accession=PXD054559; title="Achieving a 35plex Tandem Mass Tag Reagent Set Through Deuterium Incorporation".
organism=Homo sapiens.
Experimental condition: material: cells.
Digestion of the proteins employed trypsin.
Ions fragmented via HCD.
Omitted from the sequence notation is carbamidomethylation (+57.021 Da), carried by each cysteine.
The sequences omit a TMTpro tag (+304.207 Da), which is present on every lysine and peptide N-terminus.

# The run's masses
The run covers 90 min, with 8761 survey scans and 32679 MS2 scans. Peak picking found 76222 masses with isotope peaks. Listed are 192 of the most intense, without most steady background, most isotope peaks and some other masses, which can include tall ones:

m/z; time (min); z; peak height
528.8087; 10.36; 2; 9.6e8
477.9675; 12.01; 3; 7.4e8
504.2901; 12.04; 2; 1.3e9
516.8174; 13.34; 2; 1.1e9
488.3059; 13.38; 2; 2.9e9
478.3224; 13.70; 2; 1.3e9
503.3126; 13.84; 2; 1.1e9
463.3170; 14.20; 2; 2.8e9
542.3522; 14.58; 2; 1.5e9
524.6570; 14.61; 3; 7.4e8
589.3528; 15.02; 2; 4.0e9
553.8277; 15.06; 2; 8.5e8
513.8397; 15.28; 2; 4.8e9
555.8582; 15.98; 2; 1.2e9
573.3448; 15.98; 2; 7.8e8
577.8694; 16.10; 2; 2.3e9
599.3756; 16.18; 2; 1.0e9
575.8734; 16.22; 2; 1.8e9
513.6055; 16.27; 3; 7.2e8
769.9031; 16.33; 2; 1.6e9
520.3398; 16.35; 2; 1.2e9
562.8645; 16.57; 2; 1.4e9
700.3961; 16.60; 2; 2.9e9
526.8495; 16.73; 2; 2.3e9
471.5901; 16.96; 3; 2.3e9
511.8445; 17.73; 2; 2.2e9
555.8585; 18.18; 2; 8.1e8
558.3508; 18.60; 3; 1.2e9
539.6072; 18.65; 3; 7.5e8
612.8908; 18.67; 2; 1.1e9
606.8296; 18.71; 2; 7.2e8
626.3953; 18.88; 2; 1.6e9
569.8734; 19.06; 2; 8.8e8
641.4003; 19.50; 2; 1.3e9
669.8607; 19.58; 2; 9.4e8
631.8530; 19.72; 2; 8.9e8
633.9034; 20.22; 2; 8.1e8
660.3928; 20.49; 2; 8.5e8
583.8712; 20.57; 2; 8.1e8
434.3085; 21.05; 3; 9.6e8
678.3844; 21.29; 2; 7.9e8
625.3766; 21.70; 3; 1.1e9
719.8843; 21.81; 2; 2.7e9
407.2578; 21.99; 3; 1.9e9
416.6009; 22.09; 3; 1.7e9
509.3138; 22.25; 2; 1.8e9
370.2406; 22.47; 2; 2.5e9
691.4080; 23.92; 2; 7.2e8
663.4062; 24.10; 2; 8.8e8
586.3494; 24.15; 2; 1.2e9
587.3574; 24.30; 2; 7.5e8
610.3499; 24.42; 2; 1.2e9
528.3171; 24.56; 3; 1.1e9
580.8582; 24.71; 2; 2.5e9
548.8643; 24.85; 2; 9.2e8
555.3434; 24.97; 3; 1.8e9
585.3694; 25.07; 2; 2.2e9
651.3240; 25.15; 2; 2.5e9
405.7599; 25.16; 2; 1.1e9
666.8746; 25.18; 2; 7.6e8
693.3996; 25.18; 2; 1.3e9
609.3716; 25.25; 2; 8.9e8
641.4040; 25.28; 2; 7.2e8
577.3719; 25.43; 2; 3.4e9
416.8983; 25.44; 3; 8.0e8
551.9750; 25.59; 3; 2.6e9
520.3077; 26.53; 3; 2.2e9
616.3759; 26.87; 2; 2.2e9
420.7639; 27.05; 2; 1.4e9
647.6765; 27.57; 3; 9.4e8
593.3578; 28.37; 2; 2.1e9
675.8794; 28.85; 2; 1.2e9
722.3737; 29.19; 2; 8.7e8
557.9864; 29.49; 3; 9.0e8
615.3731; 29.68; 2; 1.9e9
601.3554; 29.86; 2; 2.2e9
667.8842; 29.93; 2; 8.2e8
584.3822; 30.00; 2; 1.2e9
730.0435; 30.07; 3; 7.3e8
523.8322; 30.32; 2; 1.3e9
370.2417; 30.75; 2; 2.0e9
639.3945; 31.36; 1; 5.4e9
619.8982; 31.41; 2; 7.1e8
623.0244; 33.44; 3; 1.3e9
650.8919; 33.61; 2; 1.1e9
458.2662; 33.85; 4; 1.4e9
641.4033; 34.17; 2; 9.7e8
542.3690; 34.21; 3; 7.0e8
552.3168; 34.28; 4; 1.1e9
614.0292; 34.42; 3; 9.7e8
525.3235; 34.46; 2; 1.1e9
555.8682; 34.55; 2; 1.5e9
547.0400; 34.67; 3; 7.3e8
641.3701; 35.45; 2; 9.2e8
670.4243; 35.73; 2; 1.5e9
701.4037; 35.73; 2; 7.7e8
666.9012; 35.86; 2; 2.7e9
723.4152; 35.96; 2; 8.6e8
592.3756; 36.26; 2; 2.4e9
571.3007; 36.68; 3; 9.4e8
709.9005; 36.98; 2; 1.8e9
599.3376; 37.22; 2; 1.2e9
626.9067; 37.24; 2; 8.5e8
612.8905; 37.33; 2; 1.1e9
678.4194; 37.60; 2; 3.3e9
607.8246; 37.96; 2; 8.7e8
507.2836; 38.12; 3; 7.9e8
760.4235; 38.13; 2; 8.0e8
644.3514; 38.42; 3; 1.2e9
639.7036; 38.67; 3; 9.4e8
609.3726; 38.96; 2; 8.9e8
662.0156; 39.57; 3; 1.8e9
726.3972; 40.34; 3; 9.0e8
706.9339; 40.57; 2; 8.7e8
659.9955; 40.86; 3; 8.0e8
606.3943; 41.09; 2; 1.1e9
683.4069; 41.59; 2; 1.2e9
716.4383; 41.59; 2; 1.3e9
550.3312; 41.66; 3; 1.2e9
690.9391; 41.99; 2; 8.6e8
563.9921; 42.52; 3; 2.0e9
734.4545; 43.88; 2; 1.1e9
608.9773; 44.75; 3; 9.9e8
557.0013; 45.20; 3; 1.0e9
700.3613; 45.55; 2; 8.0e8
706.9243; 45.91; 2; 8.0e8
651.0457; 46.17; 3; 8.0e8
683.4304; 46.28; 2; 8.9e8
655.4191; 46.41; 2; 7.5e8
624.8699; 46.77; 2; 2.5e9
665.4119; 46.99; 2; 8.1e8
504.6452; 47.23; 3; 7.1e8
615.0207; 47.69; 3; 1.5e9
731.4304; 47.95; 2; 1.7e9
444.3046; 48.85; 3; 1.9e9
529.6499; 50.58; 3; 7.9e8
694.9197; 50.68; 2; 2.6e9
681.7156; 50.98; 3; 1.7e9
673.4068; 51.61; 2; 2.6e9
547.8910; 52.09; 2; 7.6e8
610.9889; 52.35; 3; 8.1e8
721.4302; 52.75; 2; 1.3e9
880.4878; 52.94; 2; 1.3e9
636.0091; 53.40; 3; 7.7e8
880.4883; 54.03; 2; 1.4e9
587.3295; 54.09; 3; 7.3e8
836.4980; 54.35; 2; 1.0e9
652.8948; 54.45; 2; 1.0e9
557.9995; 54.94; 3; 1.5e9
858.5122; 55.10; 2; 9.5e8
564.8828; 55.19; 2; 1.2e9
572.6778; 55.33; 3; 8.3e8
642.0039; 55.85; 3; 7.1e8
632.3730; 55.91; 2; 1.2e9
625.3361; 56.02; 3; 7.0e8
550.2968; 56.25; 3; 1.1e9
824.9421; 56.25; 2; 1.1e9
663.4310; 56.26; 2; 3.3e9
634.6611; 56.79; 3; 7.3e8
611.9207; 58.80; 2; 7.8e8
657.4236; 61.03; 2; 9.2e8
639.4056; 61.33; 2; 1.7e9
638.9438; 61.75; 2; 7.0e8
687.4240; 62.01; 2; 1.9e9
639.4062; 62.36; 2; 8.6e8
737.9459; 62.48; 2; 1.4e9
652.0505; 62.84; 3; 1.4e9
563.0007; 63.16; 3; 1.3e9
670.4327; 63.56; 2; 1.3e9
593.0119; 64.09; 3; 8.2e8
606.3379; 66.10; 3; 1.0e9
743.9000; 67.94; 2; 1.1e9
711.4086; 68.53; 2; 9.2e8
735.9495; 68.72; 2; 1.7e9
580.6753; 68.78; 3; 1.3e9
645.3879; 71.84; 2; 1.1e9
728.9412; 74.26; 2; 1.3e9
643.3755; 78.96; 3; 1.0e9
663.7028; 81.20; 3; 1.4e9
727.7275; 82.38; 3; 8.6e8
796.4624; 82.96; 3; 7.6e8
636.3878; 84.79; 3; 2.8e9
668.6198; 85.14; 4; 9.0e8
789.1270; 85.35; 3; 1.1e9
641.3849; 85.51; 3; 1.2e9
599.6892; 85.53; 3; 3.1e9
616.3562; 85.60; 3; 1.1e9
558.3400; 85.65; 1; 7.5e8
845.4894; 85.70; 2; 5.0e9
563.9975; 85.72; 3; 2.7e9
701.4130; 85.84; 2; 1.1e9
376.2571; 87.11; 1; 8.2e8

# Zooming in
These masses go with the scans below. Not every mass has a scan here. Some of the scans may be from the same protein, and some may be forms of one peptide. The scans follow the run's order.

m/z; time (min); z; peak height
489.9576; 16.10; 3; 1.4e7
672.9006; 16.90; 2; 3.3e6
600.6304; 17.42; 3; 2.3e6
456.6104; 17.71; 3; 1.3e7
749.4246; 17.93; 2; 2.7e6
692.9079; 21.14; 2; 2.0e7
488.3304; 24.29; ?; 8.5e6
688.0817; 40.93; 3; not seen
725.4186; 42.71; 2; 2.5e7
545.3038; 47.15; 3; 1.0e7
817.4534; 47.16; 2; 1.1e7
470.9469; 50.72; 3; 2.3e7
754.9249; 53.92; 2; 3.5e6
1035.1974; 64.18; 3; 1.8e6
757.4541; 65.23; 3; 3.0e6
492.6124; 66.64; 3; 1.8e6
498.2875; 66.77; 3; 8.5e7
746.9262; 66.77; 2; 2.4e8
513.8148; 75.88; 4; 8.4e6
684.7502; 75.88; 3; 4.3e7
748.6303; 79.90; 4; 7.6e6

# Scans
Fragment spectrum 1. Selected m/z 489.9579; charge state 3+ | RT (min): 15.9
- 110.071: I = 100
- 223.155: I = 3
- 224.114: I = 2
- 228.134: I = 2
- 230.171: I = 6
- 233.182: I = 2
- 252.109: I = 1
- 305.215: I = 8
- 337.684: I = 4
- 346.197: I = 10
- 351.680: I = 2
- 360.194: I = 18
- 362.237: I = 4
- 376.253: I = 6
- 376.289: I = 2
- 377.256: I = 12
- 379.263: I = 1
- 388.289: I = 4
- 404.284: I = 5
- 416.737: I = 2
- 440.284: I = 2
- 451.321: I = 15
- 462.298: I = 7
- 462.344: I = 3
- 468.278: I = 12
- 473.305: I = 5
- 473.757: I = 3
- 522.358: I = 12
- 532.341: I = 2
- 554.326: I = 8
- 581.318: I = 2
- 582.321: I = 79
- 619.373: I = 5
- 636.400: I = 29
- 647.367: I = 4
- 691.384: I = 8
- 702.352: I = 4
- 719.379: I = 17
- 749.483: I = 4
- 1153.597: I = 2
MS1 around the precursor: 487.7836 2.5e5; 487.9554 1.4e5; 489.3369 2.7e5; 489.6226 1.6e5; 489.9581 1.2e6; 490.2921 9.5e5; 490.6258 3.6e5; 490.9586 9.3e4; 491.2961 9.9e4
ID: YNHINAK, high
Source protein: Superkiller complex protein 3 (SKIC3, Q6PGP7)
Fragment matches:
- 110.071: I = 100 "imm(H)"
- 223.155: I = 3 "?"
- 224.114: I = 2 "int NH-CO"
- 228.134: I = 2 "int IN"
- 230.171: I = 6 "?"
- 233.182: I = 2 "?"
- 252.109: I = 1 "int NH"
- 305.215: I = 8 "tag ion"
- 337.684: I = 4 "?"
- 346.197: I = 10 "?"
- 351.680: I = 2 "b3-NH3 2+"
- 360.194: I = 18 "b3 2+"
- 362.237: I = 4 "?"
- 376.253: I = 6 "?"
- 376.289: I = 2 "?"
- 377.256: I = 12 "?"
- 379.263: I = 1 "?"
- 388.289: I = 4 "?"
- 404.284: I = 5 "?"
- 416.737: I = 2 "b4 2+"
- 440.284: I = 2 "a1"
- 451.321: I = 15 "y1"
- 462.298: I = 7 "?"
- 462.344: I = 3 "?"
- 468.278: I = 12 "b1"
- 473.305: I = 5 "?"
- 473.757: I = 3 "b5 2+"
- 522.358: I = 12 "y2"
- 532.341: I = 2 "?"
- 554.326: I = 8 "a2"
- 581.318: I = 2 "?"
- 582.321: I = 79 "b2"
- 619.373: I = 5 "y3-NH3"
- 636.400: I = 29 "y3"
- 647.367: I = 4 "?"
- 691.384: I = 8 "a3"
- 702.352: I = 4 "b3-NH3"
- 719.379: I = 17 "b3"
- 749.483: I = 4 "y4"
- 1153.597: I = 2 "?"

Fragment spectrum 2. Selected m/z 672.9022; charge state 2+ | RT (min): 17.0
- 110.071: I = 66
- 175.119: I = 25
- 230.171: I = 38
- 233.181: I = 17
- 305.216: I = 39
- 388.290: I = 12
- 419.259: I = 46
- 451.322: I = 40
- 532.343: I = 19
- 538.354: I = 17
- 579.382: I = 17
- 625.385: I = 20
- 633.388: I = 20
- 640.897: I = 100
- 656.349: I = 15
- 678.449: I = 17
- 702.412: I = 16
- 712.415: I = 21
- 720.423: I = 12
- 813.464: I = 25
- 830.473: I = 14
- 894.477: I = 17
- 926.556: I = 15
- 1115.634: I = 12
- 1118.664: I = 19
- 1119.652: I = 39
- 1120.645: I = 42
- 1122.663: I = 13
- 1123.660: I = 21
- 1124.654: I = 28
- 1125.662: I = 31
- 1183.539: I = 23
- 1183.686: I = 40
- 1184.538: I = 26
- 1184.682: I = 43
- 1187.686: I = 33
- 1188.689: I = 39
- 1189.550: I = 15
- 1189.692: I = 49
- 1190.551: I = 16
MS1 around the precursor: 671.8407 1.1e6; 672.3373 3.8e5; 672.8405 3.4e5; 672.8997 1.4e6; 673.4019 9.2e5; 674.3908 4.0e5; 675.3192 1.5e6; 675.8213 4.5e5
ID: NLTSSSK, fairly high / NITSSSK, very low
The I/L forms fit the peaks equally well.
Source protein: Nonsense-mediated mRNA decay factor SMG7 (SMG7, Q92540) (or a close relative)
Fragment matches (best match):
- 110.071: I = 66 "?"
- 175.119: I = 25 "?"
- 230.171: I = 38 "?"
- 233.181: I = 17 "?"
- 305.216: I = 39 "tag ion"
- 388.290: I = 12 "?"
- 419.259: I = 46 "b1"
- 451.322: I = 40 "y1"
- 532.343: I = 19 "b2"
- 538.354: I = 17 "y2"
- 579.382: I = 17 "?"
- 625.385: I = 20 "y3"
- 633.388: I = 20 "b3"
- 640.897: I = 100 "?"
- 656.349: I = 15 "?"
- 678.449: I = 17 "?"
- 702.412: I = 16 "b4-H2O"
- 712.415: I = 21 "y4"
- 720.423: I = 12 "b4"
- 813.464: I = 25 "y5"
- 830.473: I = 14 "?"
- 894.477: I = 17 "?"
- 926.556: I = 15 "y6"
- 1115.634: I = 12 "?"
- 1118.664: I = 19 "?"
- 1119.652: I = 39 "?"
- 1120.645: I = 42 "?"
- 1122.663: I = 13 "?"
- 1123.660: I = 21 "?"
- 1124.654: I = 28 "?"
- 1125.662: I = 31 "?"
- 1183.539: I = 23 "?"
- 1183.686: I = 40 "?"
- 1184.538: I = 26 "?"
- 1184.682: I = 43 "?"
- 1187.686: I = 33 "?"
- 1188.689: I = 39 "?"
- 1189.550: I = 15 "?"
- 1189.692: I = 49 "?"
- 1190.551: I = 16 "?"

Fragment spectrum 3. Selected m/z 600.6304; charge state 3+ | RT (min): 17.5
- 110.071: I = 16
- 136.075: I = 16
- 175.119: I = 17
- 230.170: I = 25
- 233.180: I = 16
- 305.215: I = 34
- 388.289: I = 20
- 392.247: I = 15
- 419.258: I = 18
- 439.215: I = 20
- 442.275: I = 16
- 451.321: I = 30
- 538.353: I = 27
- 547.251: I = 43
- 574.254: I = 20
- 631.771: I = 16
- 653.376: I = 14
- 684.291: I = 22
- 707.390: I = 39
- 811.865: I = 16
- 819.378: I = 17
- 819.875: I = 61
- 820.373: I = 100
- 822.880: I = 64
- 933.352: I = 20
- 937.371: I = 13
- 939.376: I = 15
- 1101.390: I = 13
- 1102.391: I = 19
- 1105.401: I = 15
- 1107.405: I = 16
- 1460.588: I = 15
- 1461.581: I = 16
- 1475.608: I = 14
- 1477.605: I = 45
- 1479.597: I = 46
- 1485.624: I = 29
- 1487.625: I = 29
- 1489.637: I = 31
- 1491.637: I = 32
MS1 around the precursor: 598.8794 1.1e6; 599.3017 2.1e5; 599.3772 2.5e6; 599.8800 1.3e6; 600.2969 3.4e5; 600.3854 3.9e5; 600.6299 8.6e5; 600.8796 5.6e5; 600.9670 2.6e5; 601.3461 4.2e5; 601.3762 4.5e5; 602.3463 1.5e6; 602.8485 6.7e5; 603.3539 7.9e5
ID: SLSDSESDDSK with a sodium ion in place of a proton (+21.982 Da) (unlocalised), fairly high
Source protein: Chromobox protein homolog 3 (CBX3, Q13185)
Fragment matches:
- 110.071: I = 16 "?"
- 136.075: I = 16 "?"
- 175.119: I = 17 "?"
- 230.170: I = 25 "?"
- 233.180: I = 16 "?"
- 305.215: I = 34 "tag ion"
- 388.289: I = 20 "?"
- 392.247: I = 15 "b1"
- 419.258: I = 18 "?"
- 439.215: I = 20 "y5 2+"
- 442.275: I = 16 "?"
- 451.321: I = 30 "y1"
- 538.353: I = 27 "y2"
- 547.251: I = 43 "y7 2+"
- 574.254: I = 20 "?"
- 631.771: I = 16 "?"
- 653.376: I = 14 "y3"
- 684.291: I = 22 "?"
- 707.390: I = 39 "b4"
- 811.865: I = 16 "?"
- 819.378: I = 17 "?"
- 819.875: I = 61 "?"
- 820.373: I = 100 "?"
- 822.880: I = 64 "?"
- 933.352: I = 20 "?"
- 937.371: I = 13 "?"
- 939.376: I = 15 "?"
- 1101.390: I = 13 "?"
- 1102.391: I = 19 "?"
- 1105.401: I = 15 "?"
- 1107.405: I = 16 "?"
- 1460.588: I = 15 "?"
- 1461.581: I = 16 "?"
- 1475.608: I = 14 "?"
- 1477.605: I = 45 "?"
- 1479.597: I = 46 "?"
- 1485.624: I = 29 "?"
- 1487.625: I = 29 "?"
- 1489.637: I = 31 "?"
- 1491.637: I = 32 "?"

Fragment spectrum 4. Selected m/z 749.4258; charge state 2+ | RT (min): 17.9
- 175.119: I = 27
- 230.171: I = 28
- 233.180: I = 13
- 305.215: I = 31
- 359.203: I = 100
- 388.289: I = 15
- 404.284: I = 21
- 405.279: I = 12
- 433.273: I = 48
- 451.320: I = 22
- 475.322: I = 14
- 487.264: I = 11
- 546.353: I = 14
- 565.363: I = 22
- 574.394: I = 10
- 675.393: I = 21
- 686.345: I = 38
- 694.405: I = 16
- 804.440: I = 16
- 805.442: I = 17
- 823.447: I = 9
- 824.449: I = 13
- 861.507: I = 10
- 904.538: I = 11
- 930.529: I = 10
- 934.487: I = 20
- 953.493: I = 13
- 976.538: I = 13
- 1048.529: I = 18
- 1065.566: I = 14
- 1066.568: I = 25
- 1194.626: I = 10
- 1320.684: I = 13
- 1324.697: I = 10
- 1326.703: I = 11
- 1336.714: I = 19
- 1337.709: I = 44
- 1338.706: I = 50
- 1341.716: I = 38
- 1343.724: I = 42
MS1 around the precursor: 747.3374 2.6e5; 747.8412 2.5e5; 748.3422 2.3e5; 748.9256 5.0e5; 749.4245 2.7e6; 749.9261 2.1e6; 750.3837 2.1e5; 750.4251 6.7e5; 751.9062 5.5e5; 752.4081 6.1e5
ID: QLEEENK, high
Source protein: Myosin-3 (MYH3, P11055) (or a close relative)
Fragment matches:
- 175.119: I = 27 "?"
- 230.171: I = 28 "?"
- 233.180: I = 13 "?"
- 305.215: I = 31 "tag ion"
- 359.203: I = 100 "?"
- 388.289: I = 15 "?"
- 404.284: I = 21 "?"
- 405.279: I = 12 "a1"
- 433.273: I = 48 "b1"
- 451.320: I = 22 "y1"
- 475.322: I = 14 "?"
- 487.264: I = 11 "?"
- 546.353: I = 14 "b2"
- 565.363: I = 22 "y2"
- 574.394: I = 10 "?"
- 675.393: I = 21 "b3"
- 686.345: I = 38 "?"
- 694.405: I = 16 "y3"
- 804.440: I = 16 "b4"
- 805.442: I = 17 "y4-H2O"
- 823.447: I = 9 "y4"
- 824.449: I = 13 "?"
- 861.507: I = 10 "?"
- 904.538: I = 11 "?"
- 930.529: I = 10 "?"
- 934.487: I = 20 "y5-H2O"
- 953.493: I = 13 "?"
- 976.538: I = 13 "?"
- 1048.529: I = 18 "?"
- 1065.566: I = 14 "y6"
- 1066.568: I = 25 "?"
- 1194.626: I = 10 "?"
- 1320.684: I = 13 "?"
- 1324.697: I = 10 "?"
- 1326.703: I = 11 "?"
- 1336.714: I = 19 "?"
- 1337.709: I = 44 "?"
- 1338.706: I = 50 "?"
- 1341.716: I = 38 "?"
- 1343.724: I = 42 "?"

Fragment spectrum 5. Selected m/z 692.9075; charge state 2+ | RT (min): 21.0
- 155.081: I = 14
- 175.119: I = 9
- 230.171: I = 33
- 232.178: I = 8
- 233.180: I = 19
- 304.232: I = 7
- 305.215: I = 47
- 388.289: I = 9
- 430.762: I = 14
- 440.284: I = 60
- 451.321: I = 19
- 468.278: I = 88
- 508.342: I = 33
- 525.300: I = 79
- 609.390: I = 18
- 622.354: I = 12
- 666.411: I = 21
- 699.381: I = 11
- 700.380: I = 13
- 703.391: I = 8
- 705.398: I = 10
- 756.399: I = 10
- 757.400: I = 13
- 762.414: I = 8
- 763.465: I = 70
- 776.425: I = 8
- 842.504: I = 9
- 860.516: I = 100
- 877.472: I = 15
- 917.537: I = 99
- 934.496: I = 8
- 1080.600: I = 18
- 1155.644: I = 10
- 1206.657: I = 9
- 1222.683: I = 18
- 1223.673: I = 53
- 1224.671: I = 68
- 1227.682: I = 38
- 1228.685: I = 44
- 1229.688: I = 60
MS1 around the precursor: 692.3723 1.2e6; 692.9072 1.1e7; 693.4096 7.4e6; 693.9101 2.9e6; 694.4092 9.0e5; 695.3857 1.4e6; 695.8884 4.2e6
ID: YGPPGTGK, high
Source protein: Transitional endoplasmic reticulum ATPase (VCP, P55072) (or a close relative)
Fragment matches:
- 155.081: I = 14 "int GP"
- 175.119: I = 9 "?"
- 230.171: I = 33 "?"
- 232.178: I = 8 "?"
- 233.180: I = 19 "?"
- 304.232: I = 7 "?"
- 305.215: I = 47 "tag ion"
- 388.289: I = 9 "?"
- 430.762: I = 14 "y6 2+"
- 440.284: I = 60 "a1"
- 451.321: I = 19 "y1"
- 468.278: I = 88 "b1"
- 508.342: I = 33 "y2"
- 525.300: I = 79 "b2"
- 609.390: I = 18 "y3"
- 622.354: I = 12 "b3"
- 666.411: I = 21 "y4"
- 699.381: I = 11 "?"
- 700.380: I = 13 "?"
- 703.391: I = 8 "?"
- 705.398: I = 10 "?"
- 756.399: I = 10 "?"
- 757.400: I = 13 "?"
- 762.414: I = 8 "?"
- 763.465: I = 70 "y5"
- 776.425: I = 8 "b5"
- 842.504: I = 9 "y6-H2O"
- 860.516: I = 100 "y6"
- 877.472: I = 15 "b6"
- 917.537: I = 99 "y7"
- 934.496: I = 8 "b7"
- 1080.600: I = 18 "?"
- 1155.644: I = 10 "?"
- 1206.657: I = 9 "?"
- 1222.683: I = 18 "?"
- 1223.673: I = 53 "?"
- 1224.671: I = 68 "?"
- 1227.682: I = 38 "?"
- 1228.685: I = 44 "?"
- 1229.688: I = 60 "?"

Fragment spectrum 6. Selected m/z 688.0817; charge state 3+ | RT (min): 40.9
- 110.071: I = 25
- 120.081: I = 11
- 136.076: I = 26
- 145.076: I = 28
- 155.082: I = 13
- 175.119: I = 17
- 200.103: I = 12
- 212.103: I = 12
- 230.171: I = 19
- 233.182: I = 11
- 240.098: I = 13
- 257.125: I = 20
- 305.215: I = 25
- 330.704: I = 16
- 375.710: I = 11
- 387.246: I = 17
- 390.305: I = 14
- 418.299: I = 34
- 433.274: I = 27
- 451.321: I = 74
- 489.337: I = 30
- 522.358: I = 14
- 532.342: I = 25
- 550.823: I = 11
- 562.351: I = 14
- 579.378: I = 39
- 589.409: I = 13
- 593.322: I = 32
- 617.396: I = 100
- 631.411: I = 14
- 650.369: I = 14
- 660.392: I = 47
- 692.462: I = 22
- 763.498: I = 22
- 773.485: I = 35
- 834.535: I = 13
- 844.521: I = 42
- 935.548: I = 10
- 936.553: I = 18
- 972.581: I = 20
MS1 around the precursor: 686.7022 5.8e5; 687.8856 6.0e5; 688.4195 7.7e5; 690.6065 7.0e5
ID: QVQLAQQQAALQK, high
Source protein: Golgi resident protein GCP60 (ACBD3, Q9H3P7)
Fragment matches:
- 110.071: I = 25 "?"
- 120.081: I = 11 "?"
- 136.076: I = 26 "?"
- 145.076: I = 28 "?"
- 155.082: I = 13 "?"
- 175.119: I = 17 "?"
- 200.103: I = 12 "?"
- 212.103: I = 12 "?"
- 230.171: I = 19 "?"
- 233.182: I = 11 "?"
- 240.098: I = 13 "?"
- 257.125: I = 20 "?"
- 305.215: I = 25 "tag ion"
- 330.704: I = 16 "?"
- 375.710: I = 11 "?"
- 387.246: I = 17 "?"
- 390.305: I = 14 "?"
- 418.299: I = 34 "?"
- 433.274: I = 27 "b1"
- 451.321: I = 74 "y1"
- 489.337: I = 30 "?"
- 522.358: I = 14 "?"
- 532.342: I = 25 "b2"
- 550.823: I = 11 "?"
- 562.351: I = 14 "y2-NH3"
- 579.378: I = 39 "y2"
- 589.409: I = 13 "?"
- 593.322: I = 32 "?"
- 617.396: I = 100 "?"
- 631.411: I = 14 "?"
- 650.369: I = 14 "?"
- 660.392: I = 47 "?"
- 692.462: I = 22 "y3"
- 763.498: I = 22 "y4"
- 773.485: I = 35 "b4"
- 834.535: I = 13 "y5"
- 844.521: I = 42 "b5"
- 935.548: I = 10 "?"
- 936.553: I = 18 "?"
- 972.581: I = 20 "b6"

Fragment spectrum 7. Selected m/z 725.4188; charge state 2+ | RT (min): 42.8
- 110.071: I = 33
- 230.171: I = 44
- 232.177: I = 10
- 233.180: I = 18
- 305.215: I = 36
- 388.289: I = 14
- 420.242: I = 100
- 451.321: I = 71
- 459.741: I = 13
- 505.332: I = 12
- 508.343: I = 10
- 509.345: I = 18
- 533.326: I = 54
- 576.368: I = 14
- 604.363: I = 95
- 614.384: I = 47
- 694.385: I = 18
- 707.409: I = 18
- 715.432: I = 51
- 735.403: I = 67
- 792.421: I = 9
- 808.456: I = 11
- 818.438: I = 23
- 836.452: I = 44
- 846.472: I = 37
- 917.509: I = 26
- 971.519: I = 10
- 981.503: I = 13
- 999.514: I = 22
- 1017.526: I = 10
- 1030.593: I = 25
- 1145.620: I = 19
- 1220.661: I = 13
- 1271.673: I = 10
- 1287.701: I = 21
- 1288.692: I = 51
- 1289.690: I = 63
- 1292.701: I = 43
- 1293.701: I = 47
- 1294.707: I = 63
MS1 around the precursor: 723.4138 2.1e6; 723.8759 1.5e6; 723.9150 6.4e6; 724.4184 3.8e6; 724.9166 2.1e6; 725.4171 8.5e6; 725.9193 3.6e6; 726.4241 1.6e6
ID: DLAMTYK, high
Source protein: Nuclear distribution protein nudE homolog 1 (NDE1, Q9NXR1)
Fragment matches:
- 110.071: I = 33 "?"
- 230.171: I = 44 "?"
- 232.177: I = 10 "?"
- 233.180: I = 18 "?"
- 305.215: I = 36 "tag ion"
- 388.289: I = 14 "?"
- 420.242: I = 100 "b1"
- 451.321: I = 71 "y1"
- 459.741: I = 13 "?"
- 505.332: I = 12 "a2"
- 508.343: I = 10 "?"
- 509.345: I = 18 "?"
- 533.326: I = 54 "b2"
- 576.368: I = 14 "a3"
- 604.363: I = 95 "b3"
- 614.384: I = 47 "y2"
- 694.385: I = 18 "?"
- 707.409: I = 18 "a4"
- 715.432: I = 51 "y3"
- 735.403: I = 67 "b4"
- 792.421: I = 9 "?"
- 808.456: I = 11 "a5"
- 818.438: I = 23 "b5-H2O"
- 836.452: I = 44 "b5"
- 846.472: I = 37 "y4"
- 917.509: I = 26 "y5"
- 971.519: I = 10 "a6"
- 981.503: I = 13 "b6-H2O"
- 999.514: I = 22 "b6"
- 1017.526: I = 10 "?"
- 1030.593: I = 25 "y6"
- 1145.620: I = 19 "?"
- 1220.661: I = 13 "?"
- 1271.673: I = 10 "?"
- 1287.701: I = 21 "?"
- 1288.692: I = 51 "?"
- 1289.690: I = 63 "?"
- 1292.701: I = 43 "?"
- 1293.701: I = 47 "?"
- 1294.707: I = 63 "?"

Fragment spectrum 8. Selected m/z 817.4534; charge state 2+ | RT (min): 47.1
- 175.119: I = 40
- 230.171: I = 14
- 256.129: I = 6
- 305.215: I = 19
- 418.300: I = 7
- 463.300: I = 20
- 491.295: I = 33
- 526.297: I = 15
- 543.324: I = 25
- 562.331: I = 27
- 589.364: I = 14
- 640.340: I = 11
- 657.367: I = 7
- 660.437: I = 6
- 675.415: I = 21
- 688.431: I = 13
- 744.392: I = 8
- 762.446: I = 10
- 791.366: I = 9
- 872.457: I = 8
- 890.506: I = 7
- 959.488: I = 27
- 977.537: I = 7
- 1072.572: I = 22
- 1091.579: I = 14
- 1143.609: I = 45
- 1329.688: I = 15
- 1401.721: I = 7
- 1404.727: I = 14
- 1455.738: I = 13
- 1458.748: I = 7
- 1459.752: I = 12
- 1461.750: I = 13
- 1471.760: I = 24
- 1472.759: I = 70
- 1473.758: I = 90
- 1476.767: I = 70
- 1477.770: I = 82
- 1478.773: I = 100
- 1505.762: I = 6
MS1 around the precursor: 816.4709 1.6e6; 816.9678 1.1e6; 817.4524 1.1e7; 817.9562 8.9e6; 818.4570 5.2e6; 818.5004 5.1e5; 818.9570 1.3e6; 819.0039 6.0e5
ID: WALSQSNPSALR, high
Source protein: Transitional endoplasmic reticulum ATPase (VCP, P55072)
Fragment matches:
- 175.119: I = 40 "y1"
- 230.171: I = 14 "?"
- 256.129: I = 6 "int PSA"
- 305.215: I = 19 "tag ion"
- 418.300: I = 7 "?"
- 463.300: I = 20 "a1"
- 491.295: I = 33 "b1"
- 526.297: I = 15 "y5-NH3"
- 543.324: I = 25 "y5"
- 562.331: I = 27 "b2"
- 589.364: I = 14 "?"
- 640.340: I = 11 "y6-NH3"
- 657.367: I = 7 "y6"
- 660.437: I = 6 "?"
- 675.415: I = 21 "b3"
- 688.431: I = 13 "?"
- 744.392: I = 8 "y7"
- 762.446: I = 10 "b4"
- 791.366: I = 9 "?"
- 872.457: I = 8 "y8"
- 890.506: I = 7 "b5"
- 959.488: I = 27 "y9"
- 977.537: I = 7 "b6"
- 1072.572: I = 22 "y10"
- 1091.579: I = 14 "b7"
- 1143.609: I = 45 "y11"
- 1329.688: I = 15 "?"
- 1401.721: I = 7 "?"
- 1404.727: I = 14 "?"
- 1455.738: I = 13 "?"
- 1458.748: I = 7 "?"
- 1459.752: I = 12 "?"
- 1461.750: I = 13 "?"
- 1471.760: I = 24 "?"
- 1472.759: I = 70 "?"
- 1473.758: I = 90 "?"
- 1476.767: I = 70 "?"
- 1477.770: I = 82 "?"
- 1478.773: I = 100 "?"
- 1505.762: I = 6 "?"

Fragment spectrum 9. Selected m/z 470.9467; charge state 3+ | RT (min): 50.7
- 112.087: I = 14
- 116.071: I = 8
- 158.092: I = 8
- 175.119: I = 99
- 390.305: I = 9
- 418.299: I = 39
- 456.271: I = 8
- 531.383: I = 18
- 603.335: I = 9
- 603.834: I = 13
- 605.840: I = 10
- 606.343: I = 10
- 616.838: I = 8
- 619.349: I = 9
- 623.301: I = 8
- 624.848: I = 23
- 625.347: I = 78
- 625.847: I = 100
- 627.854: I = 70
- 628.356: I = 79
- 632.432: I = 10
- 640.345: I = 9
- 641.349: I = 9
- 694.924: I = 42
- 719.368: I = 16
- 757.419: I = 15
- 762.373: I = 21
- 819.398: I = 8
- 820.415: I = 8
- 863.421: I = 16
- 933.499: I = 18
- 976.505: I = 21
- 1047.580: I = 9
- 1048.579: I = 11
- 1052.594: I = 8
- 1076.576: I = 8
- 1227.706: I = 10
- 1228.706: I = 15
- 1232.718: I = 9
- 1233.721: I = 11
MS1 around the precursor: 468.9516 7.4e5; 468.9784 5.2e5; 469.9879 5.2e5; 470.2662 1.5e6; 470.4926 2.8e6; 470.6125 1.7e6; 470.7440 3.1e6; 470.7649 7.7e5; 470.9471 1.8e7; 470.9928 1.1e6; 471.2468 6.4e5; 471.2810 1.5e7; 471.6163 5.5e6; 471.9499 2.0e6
ID: LITPAVVSER, carrying a sodium ion in place of a proton (+21.982 Da) at an undetermined site, low / ILSYNRANR, very low
Different peptides fit this precursor.
Source protein: Small ribosomal subunit protein eS25 (RPS25, P62851), if the peptide is right
Fragment matches (best match):
- 112.087: I = 14 "imm(R-NH3)"
- 116.071: I = 8 "?"
- 158.092: I = 8 "y1-NH3"
- 175.119: I = 99 "y1"
- 390.305: I = 9 "a1"
- 418.299: I = 39 "b1"
- 456.271: I = 8 "?"
- 531.383: I = 18 "b2"
- 603.335: I = 9 "?"
- 603.834: I = 13 "?"
- 605.840: I = 10 "?"
- 606.343: I = 10 "?"
- 616.838: I = 8 "?"
- 619.349: I = 9 "?"
- 623.301: I = 8 "?"
- 624.848: I = 23 "?"
- 625.347: I = 78 "?"
- 625.847: I = 100 "?"
- 627.854: I = 70 "?"
- 628.356: I = 79 "?"
- 632.432: I = 10 "b3"
- 640.345: I = 9 "?"
- 641.349: I = 9 "?"
- 694.924: I = 42 "?"
- 719.368: I = 16 "?"
- 757.419: I = 15 "?"
- 762.373: I = 21 "y7-NH3"
- 819.398: I = 8 "?"
- 820.415: I = 8 "?"
- 863.421: I = 16 "y8-NH3"
- 933.499: I = 18 "?"
- 976.505: I = 21 "y9-NH3"
- 1047.580: I = 9 "?"
- 1048.579: I = 11 "?"
- 1052.594: I = 8 "?"
- 1076.576: I = 8 "?"
- 1227.706: I = 10 "?"
- 1228.706: I = 15 "?"
- 1232.718: I = 9 "?"
- 1233.721: I = 11 "?"

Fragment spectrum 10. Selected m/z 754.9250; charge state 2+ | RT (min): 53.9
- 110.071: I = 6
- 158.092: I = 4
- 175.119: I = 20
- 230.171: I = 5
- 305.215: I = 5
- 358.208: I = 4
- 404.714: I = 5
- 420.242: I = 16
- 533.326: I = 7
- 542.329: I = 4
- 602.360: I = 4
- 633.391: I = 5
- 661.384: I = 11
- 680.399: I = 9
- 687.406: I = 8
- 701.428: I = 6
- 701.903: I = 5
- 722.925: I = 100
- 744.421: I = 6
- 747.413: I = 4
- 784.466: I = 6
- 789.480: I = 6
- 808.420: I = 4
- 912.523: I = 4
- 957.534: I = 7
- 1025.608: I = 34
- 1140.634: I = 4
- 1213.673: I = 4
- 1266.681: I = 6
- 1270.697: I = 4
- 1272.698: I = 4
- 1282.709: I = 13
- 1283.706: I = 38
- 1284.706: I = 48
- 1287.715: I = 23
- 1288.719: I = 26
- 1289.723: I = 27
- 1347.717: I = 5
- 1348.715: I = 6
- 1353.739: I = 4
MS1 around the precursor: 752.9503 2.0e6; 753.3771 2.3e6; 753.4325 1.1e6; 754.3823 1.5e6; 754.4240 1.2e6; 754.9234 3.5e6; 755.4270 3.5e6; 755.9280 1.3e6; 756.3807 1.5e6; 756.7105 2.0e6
ID: DLQM[Oxidation]VNISLR, high
Source protein: Prohibitin-2 (PHB2, Q99623)
Fragment matches:
- 110.071: I = 6 "?"
- 158.092: I = 4 "y1-NH3"
- 175.119: I = 20 "y1"
- 230.171: I = 5 "?"
- 305.215: I = 5 "tag ion"
- 358.208: I = 4 "y3-NH3"
- 404.714: I = 5 "?"
- 420.242: I = 16 "b1"
- 533.326: I = 7 "b2"
- 542.329: I = 4 "?"
- 602.360: I = 4 "y5"
- 633.391: I = 5 "a3"
- 661.384: I = 11 "b3"
- 680.399: I = 9 "?"
- 687.406: I = 8 "?"
- 701.428: I = 6 "y6"
- 701.903: I = 5 "?"
- 722.925: I = 100 "prec-CH4SO 2+"
- 744.421: I = 6 "b4-CH4SO"
- 747.413: I = 4 "?"
- 784.466: I = 6 "y7-CH4SO"
- 789.480: I = 6 "?"
- 808.420: I = 4 "b4"
- 912.523: I = 4 "y8-CH4SO"
- 957.534: I = 7 "b6-CH4SO"
- 1025.608: I = 34 "y9-CH4SO"
- 1140.634: I = 4 "?"
- 1213.673: I = 4 "?"
- 1266.681: I = 6 "?"
- 1270.697: I = 4 "?"
- 1272.698: I = 4 "?"
- 1282.709: I = 13 "?"
- 1283.706: I = 38 "?"
- 1284.706: I = 48 "?"
- 1287.715: I = 23 "?"
- 1288.719: I = 26 "?"
- 1289.723: I = 27 "?"
- 1347.717: I = 5 "?"
- 1348.715: I = 6 "?"
- 1353.739: I = 4 "?"

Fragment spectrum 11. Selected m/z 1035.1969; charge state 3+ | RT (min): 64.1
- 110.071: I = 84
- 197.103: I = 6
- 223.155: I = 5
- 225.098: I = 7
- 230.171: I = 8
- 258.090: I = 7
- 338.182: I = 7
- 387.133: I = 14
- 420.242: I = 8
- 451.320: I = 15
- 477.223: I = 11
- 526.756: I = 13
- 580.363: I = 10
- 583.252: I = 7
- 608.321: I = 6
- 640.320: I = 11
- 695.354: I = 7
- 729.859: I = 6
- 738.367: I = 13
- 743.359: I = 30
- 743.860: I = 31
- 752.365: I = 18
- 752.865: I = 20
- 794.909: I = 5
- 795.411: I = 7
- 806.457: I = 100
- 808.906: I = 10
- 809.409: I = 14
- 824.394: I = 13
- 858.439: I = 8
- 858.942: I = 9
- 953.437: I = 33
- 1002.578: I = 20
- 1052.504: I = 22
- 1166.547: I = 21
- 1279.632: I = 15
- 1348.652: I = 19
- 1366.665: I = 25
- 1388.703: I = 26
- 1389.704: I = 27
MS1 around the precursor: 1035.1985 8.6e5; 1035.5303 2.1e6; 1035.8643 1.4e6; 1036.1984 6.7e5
ID: DTSSEEVNLSHIVPCEPVPEEK, high
Source protein: Spartin (SPART, Q8N0X7)
Fragment matches:
- 110.071: I = 84 "imm(H)"
- 197.103: I = 6 "int SH-CO"
- 223.155: I = 5 "?"
- 225.098: I = 7 "int SH"
- 230.171: I = 8 "?"
- 258.090: I = 7 "int PC"
- 338.182: I = 7 "int LSH"
- 387.133: I = 14 "int PCE"
- 420.242: I = 8 "b1"
- 451.320: I = 15 "y1"
- 477.223: I = 11 "?"
- 526.756: I = 13 "?"
- 580.363: I = 10 "y2"
- 583.252: I = 7 "int PCEPV"
- 608.321: I = 6 "b3"
- 640.320: I = 11 "?"
- 695.354: I = 7 "b4"
- 729.859: I = 6 "?"
- 738.367: I = 13 "?"
- 743.359: I = 30 "b11-H2O 2+"
- 743.860: I = 31 "b11-H2O 2+ isotope"
- 752.365: I = 18 "b11 2+"
- 752.865: I = 20 "b11 2+ isotope"
- 794.909: I = 5 "?"
- 795.411: I = 7 "?"
- 806.457: I = 100 "y4"
- 808.906: I = 10 "b12 2+"
- 809.409: I = 14 "b12 2+ isotope"
- 824.394: I = 13 "b5"
- 858.439: I = 8 "b13 2+"
- 858.942: I = 9 "b13 2+ isotope"
- 953.437: I = 33 "b6"
- 1002.578: I = 20 "y6"
- 1052.504: I = 22 "b7"
- 1166.547: I = 21 "b8"
- 1279.632: I = 15 "b9"
- 1348.652: I = 19 "b10-H2O"
- 1366.665: I = 25 "b10"
- 1388.703: I = 26 "y9"
- 1389.704: I = 27 "y9 isotope"

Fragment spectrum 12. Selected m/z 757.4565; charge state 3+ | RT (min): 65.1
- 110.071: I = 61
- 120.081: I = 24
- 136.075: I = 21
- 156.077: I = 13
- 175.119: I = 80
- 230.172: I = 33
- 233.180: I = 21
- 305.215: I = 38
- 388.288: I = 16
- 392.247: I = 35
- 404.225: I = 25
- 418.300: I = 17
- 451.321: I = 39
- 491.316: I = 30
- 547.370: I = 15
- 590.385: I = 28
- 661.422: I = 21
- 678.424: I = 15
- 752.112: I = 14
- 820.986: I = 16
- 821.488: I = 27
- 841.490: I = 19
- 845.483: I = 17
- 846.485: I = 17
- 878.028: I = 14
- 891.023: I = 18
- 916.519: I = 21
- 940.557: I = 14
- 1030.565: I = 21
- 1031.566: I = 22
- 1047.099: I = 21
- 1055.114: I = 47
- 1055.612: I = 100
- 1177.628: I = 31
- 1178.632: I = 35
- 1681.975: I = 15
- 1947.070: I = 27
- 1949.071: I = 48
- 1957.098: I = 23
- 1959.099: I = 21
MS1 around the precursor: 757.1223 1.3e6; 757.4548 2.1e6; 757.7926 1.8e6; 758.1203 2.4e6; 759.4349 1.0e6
ID: SVVAKFNASQLITQR, high
Source protein: Prohibitin-2 (PHB2, Q99623)
Fragment matches:
- 110.071: I = 61 "?"
- 120.081: I = 24 "imm(F)"
- 136.075: I = 21 "?"
- 156.077: I = 13 "?"
- 175.119: I = 80 "y1"
- 230.172: I = 33 "?"
- 233.180: I = 21 "?"
- 305.215: I = 38 "tag ion"
- 388.288: I = 16 "?"
- 392.247: I = 35 "b1"
- 404.225: I = 25 "y3"
- 418.300: I = 17 "?"
- 451.321: I = 39 "?"
- 491.316: I = 30 "b2"
- 547.370: I = 15 "b5 2+"
- 590.385: I = 28 "b3"
- 661.422: I = 21 "b4"
- 678.424: I = 15 "?"
- 752.112: I = 14 "?"
- 820.986: I = 16 "b10 2+"
- 821.488: I = 27 "b10 2+ isotope"
- 841.490: I = 19 "?"
- 845.483: I = 17 "y7"
- 846.485: I = 17 "y7 isotope"
- 878.028: I = 14 "?"
- 891.023: I = 18 "?"
- 916.519: I = 21 "y8"
- 940.557: I = 14 "?"
- 1030.565: I = 21 "y9"
- 1031.566: I = 22 "y9 isotope"
- 1047.099: I = 21 "?"
- 1055.114: I = 47 "?"
- 1055.612: I = 100 "?"
- 1177.628: I = 31 "y10"
- 1178.632: I = 35 "y10 isotope"
- 1681.975: I = 15 "?"
- 1947.070: I = 27 "?"
- 1949.071: I = 48 "?"
- 1957.098: I = 23 "?"
- 1959.099: I = 21 "?"

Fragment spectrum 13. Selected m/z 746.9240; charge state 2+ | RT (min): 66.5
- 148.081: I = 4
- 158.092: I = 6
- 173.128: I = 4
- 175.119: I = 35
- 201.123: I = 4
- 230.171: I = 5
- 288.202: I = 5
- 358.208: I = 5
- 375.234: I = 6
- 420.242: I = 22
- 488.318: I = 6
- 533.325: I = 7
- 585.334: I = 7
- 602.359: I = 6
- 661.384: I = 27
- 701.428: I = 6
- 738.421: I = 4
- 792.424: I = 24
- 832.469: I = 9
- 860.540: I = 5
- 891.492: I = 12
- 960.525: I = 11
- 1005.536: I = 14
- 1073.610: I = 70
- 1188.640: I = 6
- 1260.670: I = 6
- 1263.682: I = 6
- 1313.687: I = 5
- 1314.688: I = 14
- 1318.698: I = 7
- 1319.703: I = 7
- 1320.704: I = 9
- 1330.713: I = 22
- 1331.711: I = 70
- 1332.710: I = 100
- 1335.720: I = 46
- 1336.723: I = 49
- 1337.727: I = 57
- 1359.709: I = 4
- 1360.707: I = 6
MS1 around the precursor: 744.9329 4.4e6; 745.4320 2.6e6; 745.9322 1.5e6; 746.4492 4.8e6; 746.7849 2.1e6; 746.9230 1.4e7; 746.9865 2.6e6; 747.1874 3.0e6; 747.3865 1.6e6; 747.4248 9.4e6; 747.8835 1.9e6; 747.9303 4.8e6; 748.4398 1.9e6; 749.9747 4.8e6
Relative to scan 10, this peptide measures about 16.00 Da lighter. The peaks in common include that scan's b1, b2, b3, y1, y5 and y6. Moved by the same mass: that scan's b4 to 792.424.
ID: DLQMVNISLR, fairly high
Source protein: Prohibitin-2 (PHB2, Q99623)
Fragment matches:
- 148.081: I = 4 "?"
- 158.092: I = 6 "y1-NH3"
- 173.128: I = 4 "int IS-CO"
- 175.119: I = 35 "y1"
- 201.123: I = 4 "int IS"
- 230.171: I = 5 "?"
- 288.202: I = 5 "y2"
- 358.208: I = 5 "y3-NH3"
- 375.234: I = 6 "y3"
- 420.242: I = 22 "b1"
- 488.318: I = 6 "y4"
- 533.325: I = 7 "b2"
- 585.334: I = 7 "y5-NH3"
- 602.359: I = 6 "y5"
- 661.384: I = 27 "b3"
- 701.428: I = 6 "y6"
- 738.421: I = 4 "prec-NH3 2+"
- 792.424: I = 24 "b4"
- 832.469: I = 9 "y7"
- 860.540: I = 5 "?"
- 891.492: I = 12 "b5"
- 960.525: I = 11 "y8"
- 1005.536: I = 14 "b6"
- 1073.610: I = 70 "y9"
- 1188.640: I = 6 "?"
- 1260.670: I = 6 "?"
- 1263.682: I = 6 "?"
- 1313.687: I = 5 "?"
- 1314.688: I = 14 "?"
- 1318.698: I = 7 "?"
- 1319.703: I = 7 "?"
- 1320.704: I = 9 "?"
- 1330.713: I = 22 "?"
- 1331.711: I = 70 "?"
- 1332.710: I = 100 "?"
- 1335.720: I = 46 "?"
- 1336.723: I = 49 "?"
- 1337.727: I = 57 "?"
- 1359.709: I = 4 "?"
- 1360.707: I = 6 "?"

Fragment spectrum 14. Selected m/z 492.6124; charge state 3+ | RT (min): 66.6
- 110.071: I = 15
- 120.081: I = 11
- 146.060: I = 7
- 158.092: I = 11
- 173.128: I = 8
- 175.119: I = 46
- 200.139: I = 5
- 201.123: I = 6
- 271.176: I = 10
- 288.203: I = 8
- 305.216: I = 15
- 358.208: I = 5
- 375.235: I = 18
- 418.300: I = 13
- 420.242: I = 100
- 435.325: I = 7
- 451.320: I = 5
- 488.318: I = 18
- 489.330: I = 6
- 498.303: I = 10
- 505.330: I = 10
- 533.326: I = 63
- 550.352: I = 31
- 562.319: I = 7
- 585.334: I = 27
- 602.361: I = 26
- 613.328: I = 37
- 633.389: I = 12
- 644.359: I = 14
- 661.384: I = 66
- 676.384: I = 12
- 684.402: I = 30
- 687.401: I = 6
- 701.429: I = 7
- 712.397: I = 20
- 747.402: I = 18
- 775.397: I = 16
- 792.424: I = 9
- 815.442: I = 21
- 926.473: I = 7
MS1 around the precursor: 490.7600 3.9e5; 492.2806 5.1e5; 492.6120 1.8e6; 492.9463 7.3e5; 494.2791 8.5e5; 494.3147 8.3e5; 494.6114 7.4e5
ID: DLQMVN[Ammonia-loss]ISLR, very low / DLQ[Ammonia-loss]MVNISLR, very low
Too few site-determining ions to place the modification firmly.
Source protein: Prohibitin-2 (PHB2, Q99623), if the peptide is right
Fragment matches (best match):
- 110.071: I = 15 "?"
- 120.081: I = 11 "?"
- 146.060: I = 7 "?"
- 158.092: I = 11 "y1-NH3"
- 173.128: I = 8 "int IS-CO"
- 175.119: I = 46 "y1"
- 200.139: I = 5 "?"
- 201.123: I = 6 "int IS"
- 271.176: I = 10 "y2-NH3"
- 288.203: I = 8 "y2"
- 305.216: I = 15 "tag ion"
- 358.208: I = 5 "y3-NH3"
- 375.235: I = 18 "y3"
- 418.300: I = 13 "?"
- 420.242: I = 100 "b1"
- 435.325: I = 7 "?"
- 451.320: I = 5 "?"
- 488.318: I = 18 "y4"
- 489.330: I = 6 "?"
- 498.303: I = 10 "?"
- 505.330: I = 10 "a2"
- 533.326: I = 63 "b2"
- 550.352: I = 31 "?"
- 562.319: I = 7 "?"
- 585.334: I = 27 "y5"
- 602.361: I = 26 "?"
- 613.328: I = 37 "?"
- 633.389: I = 12 "a3"
- 644.359: I = 14 "b3-NH3"
- 661.384: I = 66 "b3"
- 676.384: I = 12 "?"
- 684.402: I = 30 "y6"
- 687.401: I = 6 "?"
- 701.429: I = 7 "?"
- 712.397: I = 20 "?"
- 747.402: I = 18 "?"
- 775.397: I = 16 "b4-NH3"
- 792.424: I = 9 "b4"
- 815.442: I = 21 "y7"
- 926.473: I = 7 "y8-NH3"

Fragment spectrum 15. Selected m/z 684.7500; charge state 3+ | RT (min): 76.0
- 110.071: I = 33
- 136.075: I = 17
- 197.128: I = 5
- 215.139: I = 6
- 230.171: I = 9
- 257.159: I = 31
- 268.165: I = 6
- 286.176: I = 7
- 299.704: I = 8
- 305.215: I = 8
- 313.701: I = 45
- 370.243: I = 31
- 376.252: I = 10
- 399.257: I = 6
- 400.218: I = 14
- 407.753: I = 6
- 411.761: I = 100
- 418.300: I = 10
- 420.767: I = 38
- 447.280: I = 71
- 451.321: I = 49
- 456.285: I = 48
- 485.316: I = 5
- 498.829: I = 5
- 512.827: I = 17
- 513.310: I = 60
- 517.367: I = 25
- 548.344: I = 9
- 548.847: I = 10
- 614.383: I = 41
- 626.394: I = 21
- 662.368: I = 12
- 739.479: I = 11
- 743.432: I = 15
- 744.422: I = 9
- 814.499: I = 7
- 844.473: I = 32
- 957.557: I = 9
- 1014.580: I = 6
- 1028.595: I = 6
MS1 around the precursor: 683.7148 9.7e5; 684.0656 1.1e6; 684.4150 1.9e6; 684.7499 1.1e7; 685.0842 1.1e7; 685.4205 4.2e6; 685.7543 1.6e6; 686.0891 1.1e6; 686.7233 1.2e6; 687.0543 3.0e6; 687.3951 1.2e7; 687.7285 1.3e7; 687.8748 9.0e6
ID: AHILTALAITEYK, high
Source protein: Superkiller complex protein 3 (SKIC3, Q6PGP7)
Fragment matches:
- 110.071: I = 33 "imm(H)"
- 136.075: I = 17 "imm(Y)"
- 197.128: I = 5 "int LT-H2O"
- 215.139: I = 6 "int LT"
- 230.171: I = 9 "?"
- 257.159: I = 31 "b2 2+"
- 268.165: I = 6 "int LTA-H2O"
- 286.176: I = 7 "int LTA"
- 299.704: I = 8 "?"
- 305.215: I = 8 "tag ion"
- 313.701: I = 45 "b3 2+"
- 370.243: I = 31 "b4 2+"
- 376.252: I = 10 "b1"
- 399.257: I = 6 "?"
- 400.218: I = 14 "?"
- 407.753: I = 6 "?"
- 411.761: I = 100 "b5-H2O 2+"
- 418.300: I = 10 "?"
- 420.767: I = 38 "b5 2+"
- 447.280: I = 71 "b6-H2O 2+"
- 451.321: I = 49 "y1"
- 456.285: I = 48 "b6 2+"
- 485.316: I = 5 "a2"
- 498.829: I = 5 "?"
- 512.827: I = 17 "b7 2+"
- 513.310: I = 60 "b2"
- 517.367: I = 25 "?"
- 548.344: I = 9 "b8 2+"
- 548.847: I = 10 "b8 2+ isotope"
- 614.383: I = 41 "y2"
- 626.394: I = 21 "b3"
- 662.368: I = 12 "?"
- 739.479: I = 11 "b4"
- 743.432: I = 15 "y3"
- 744.422: I = 9 "?"
- 814.499: I = 7 "?"
- 844.473: I = 32 "y4"
- 957.557: I = 9 "y5"
- 1014.580: I = 6 "?"
- 1028.595: I = 6 "y6"

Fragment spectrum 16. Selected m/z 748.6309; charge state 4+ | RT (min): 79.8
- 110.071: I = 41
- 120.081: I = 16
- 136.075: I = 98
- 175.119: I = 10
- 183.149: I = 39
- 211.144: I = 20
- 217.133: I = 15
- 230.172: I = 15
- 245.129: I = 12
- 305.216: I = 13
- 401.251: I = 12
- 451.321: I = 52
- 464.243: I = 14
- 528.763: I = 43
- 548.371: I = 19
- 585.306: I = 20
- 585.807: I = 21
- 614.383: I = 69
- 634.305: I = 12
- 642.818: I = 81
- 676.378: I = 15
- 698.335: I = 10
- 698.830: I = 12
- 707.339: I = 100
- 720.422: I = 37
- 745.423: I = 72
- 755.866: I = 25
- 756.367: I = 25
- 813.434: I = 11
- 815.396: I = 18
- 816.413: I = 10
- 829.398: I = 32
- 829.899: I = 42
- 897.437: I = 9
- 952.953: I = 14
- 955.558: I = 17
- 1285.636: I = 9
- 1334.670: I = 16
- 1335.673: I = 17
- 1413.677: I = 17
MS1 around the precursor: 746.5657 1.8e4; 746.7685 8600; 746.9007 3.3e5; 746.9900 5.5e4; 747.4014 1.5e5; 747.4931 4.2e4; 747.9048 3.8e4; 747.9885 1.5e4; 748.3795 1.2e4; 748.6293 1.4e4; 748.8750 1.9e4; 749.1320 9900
ID: QWGHNELDEPFYTNPIMYK isolated at M+1, fairly high
Source protein: 2-oxoadipate dehydrogenase complex component E1 (DHTKD1, Q96HY7)
Fragment matches:
- 110.071: I = 41 "imm(H)"
- 120.081: I = 16 "imm(F)"
- 136.075: I = 98 "imm(Y)"
- 175.119: I = 10 "?"
- 183.149: I = 39 "int PI-CO"
- 211.144: I = 20 "int PI"
- 217.133: I = 15 "int PF-CO"
- 230.172: I = 15 "?"
- 245.129: I = 12 "int PF"
- 305.216: I = 13 "tag ion"
- 401.251: I = 12 "?"
- 451.321: I = 52 "y1"
- 464.243: I = 14 "b5 2+"
- 528.763: I = 43 "b6 2+"
- 548.371: I = 19 "?"
- 585.306: I = 20 "b7 2+"
- 585.807: I = 21 "b7 2+ isotope"
- 614.383: I = 69 "y2"
- 634.305: I = 12 "b8-NH3 2+"
- 642.818: I = 81 "b8 2+"
- 676.378: I = 15 "b3"
- 698.335: I = 10 "b9-H2O 2+"
- 698.830: I = 12 "b9-NH3 2+"
- 707.339: I = 100 "b9 2+"
- 720.422: I = 37 "?"
- 745.423: I = 72 "y3"
- 755.866: I = 25 "b10 2+"
- 756.367: I = 25 "b10 2+ isotope"
- 813.434: I = 11 "b4"
- 815.396: I = 18 "?"
- 816.413: I = 10 "?"
- 829.398: I = 32 "b11 2+"
- 829.899: I = 42 "b11 2+ isotope"
- 897.437: I = 9 "?"
- 952.953: I = 14 "b13-NH3 2+"
- 955.558: I = 17 "y5"
- 1285.636: I = 9 "?"
- 1334.670: I = 16 "?"
- 1335.673: I = 17 "?"
- 1413.677: I = 17 "b9"

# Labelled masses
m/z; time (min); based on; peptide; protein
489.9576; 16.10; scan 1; YNHINAK; SKIC3
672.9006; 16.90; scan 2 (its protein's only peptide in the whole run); NLTSSSK; SMG7 (or a close relative) (rests on one peptide)
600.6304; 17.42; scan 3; SLSDSESDDSK with a sodium ion in place of a proton (+21.982 Da) (unlocalised); CBX3
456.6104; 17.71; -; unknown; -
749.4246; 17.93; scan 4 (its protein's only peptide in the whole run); QLEEENK; MYH3 (or a close relative) (rests on one peptide)
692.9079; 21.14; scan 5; YGPPGTGK; VCP (or a close relative)
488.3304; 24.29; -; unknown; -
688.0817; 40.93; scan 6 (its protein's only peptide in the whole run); QVQLAQQQAALQK; ACBD3 (rests on one peptide)
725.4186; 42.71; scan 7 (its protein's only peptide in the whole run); DLAMTYK; NDE1 (rests on one peptide)
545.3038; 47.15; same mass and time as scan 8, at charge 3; WALSQSNPSALR; VCP
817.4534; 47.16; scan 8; WALSQSNPSALR; VCP
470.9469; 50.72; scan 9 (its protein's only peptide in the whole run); LITPAVVSER + a sodium ion in place of a proton (+21.982 Da) (site open) (only a guess); RPS25, if the peptide is right (rests on one peptide)
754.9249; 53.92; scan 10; DLQM[Oxidation]VNISLR; PHB2
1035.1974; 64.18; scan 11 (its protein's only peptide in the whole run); DTSSEEVNLSHIVPCEPVPEEK; SPART (rests on one peptide)
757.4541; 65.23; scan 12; SVVAKFNASQLITQR; PHB2
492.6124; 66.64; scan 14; DLQMVN[Ammonia-loss]ISLR (only a guess); PHB2, if the peptide is right
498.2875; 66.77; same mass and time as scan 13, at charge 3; DLQMVNISLR; PHB2
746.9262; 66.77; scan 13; DLQMVNISLR; PHB2
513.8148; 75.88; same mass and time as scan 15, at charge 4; AHILTALAITEYK; SKIC3
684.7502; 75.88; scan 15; AHILTALAITEYK; SKIC3
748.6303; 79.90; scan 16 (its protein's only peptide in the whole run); QWGHNELDEPFYTNPIMYK isolated at M+1; DHTKD1 (rests on one peptide)

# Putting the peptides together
- Scans 1 and 15: 2 peptides of Superkiller complex protein 3 (SKIC3, Q6PGP7). These scans cover residues 87-93 and 1088-1100 of its 1564 residues.
- Scans 5 and 8: 2 peptides of Transitional endoplasmic reticulum ATPase (VCP, P55072). These scans cover residues 244-251 and 454-465 of its 806 residues. 1 of the peptides could also come from a close relative.
- Scans 10, 12 and 13: 2 peptides of Prohibitin-2 (PHB2, Q99623). These scans cover residues 98-107 and 143-157 of its 299 residues. Scan 14 may belong here too.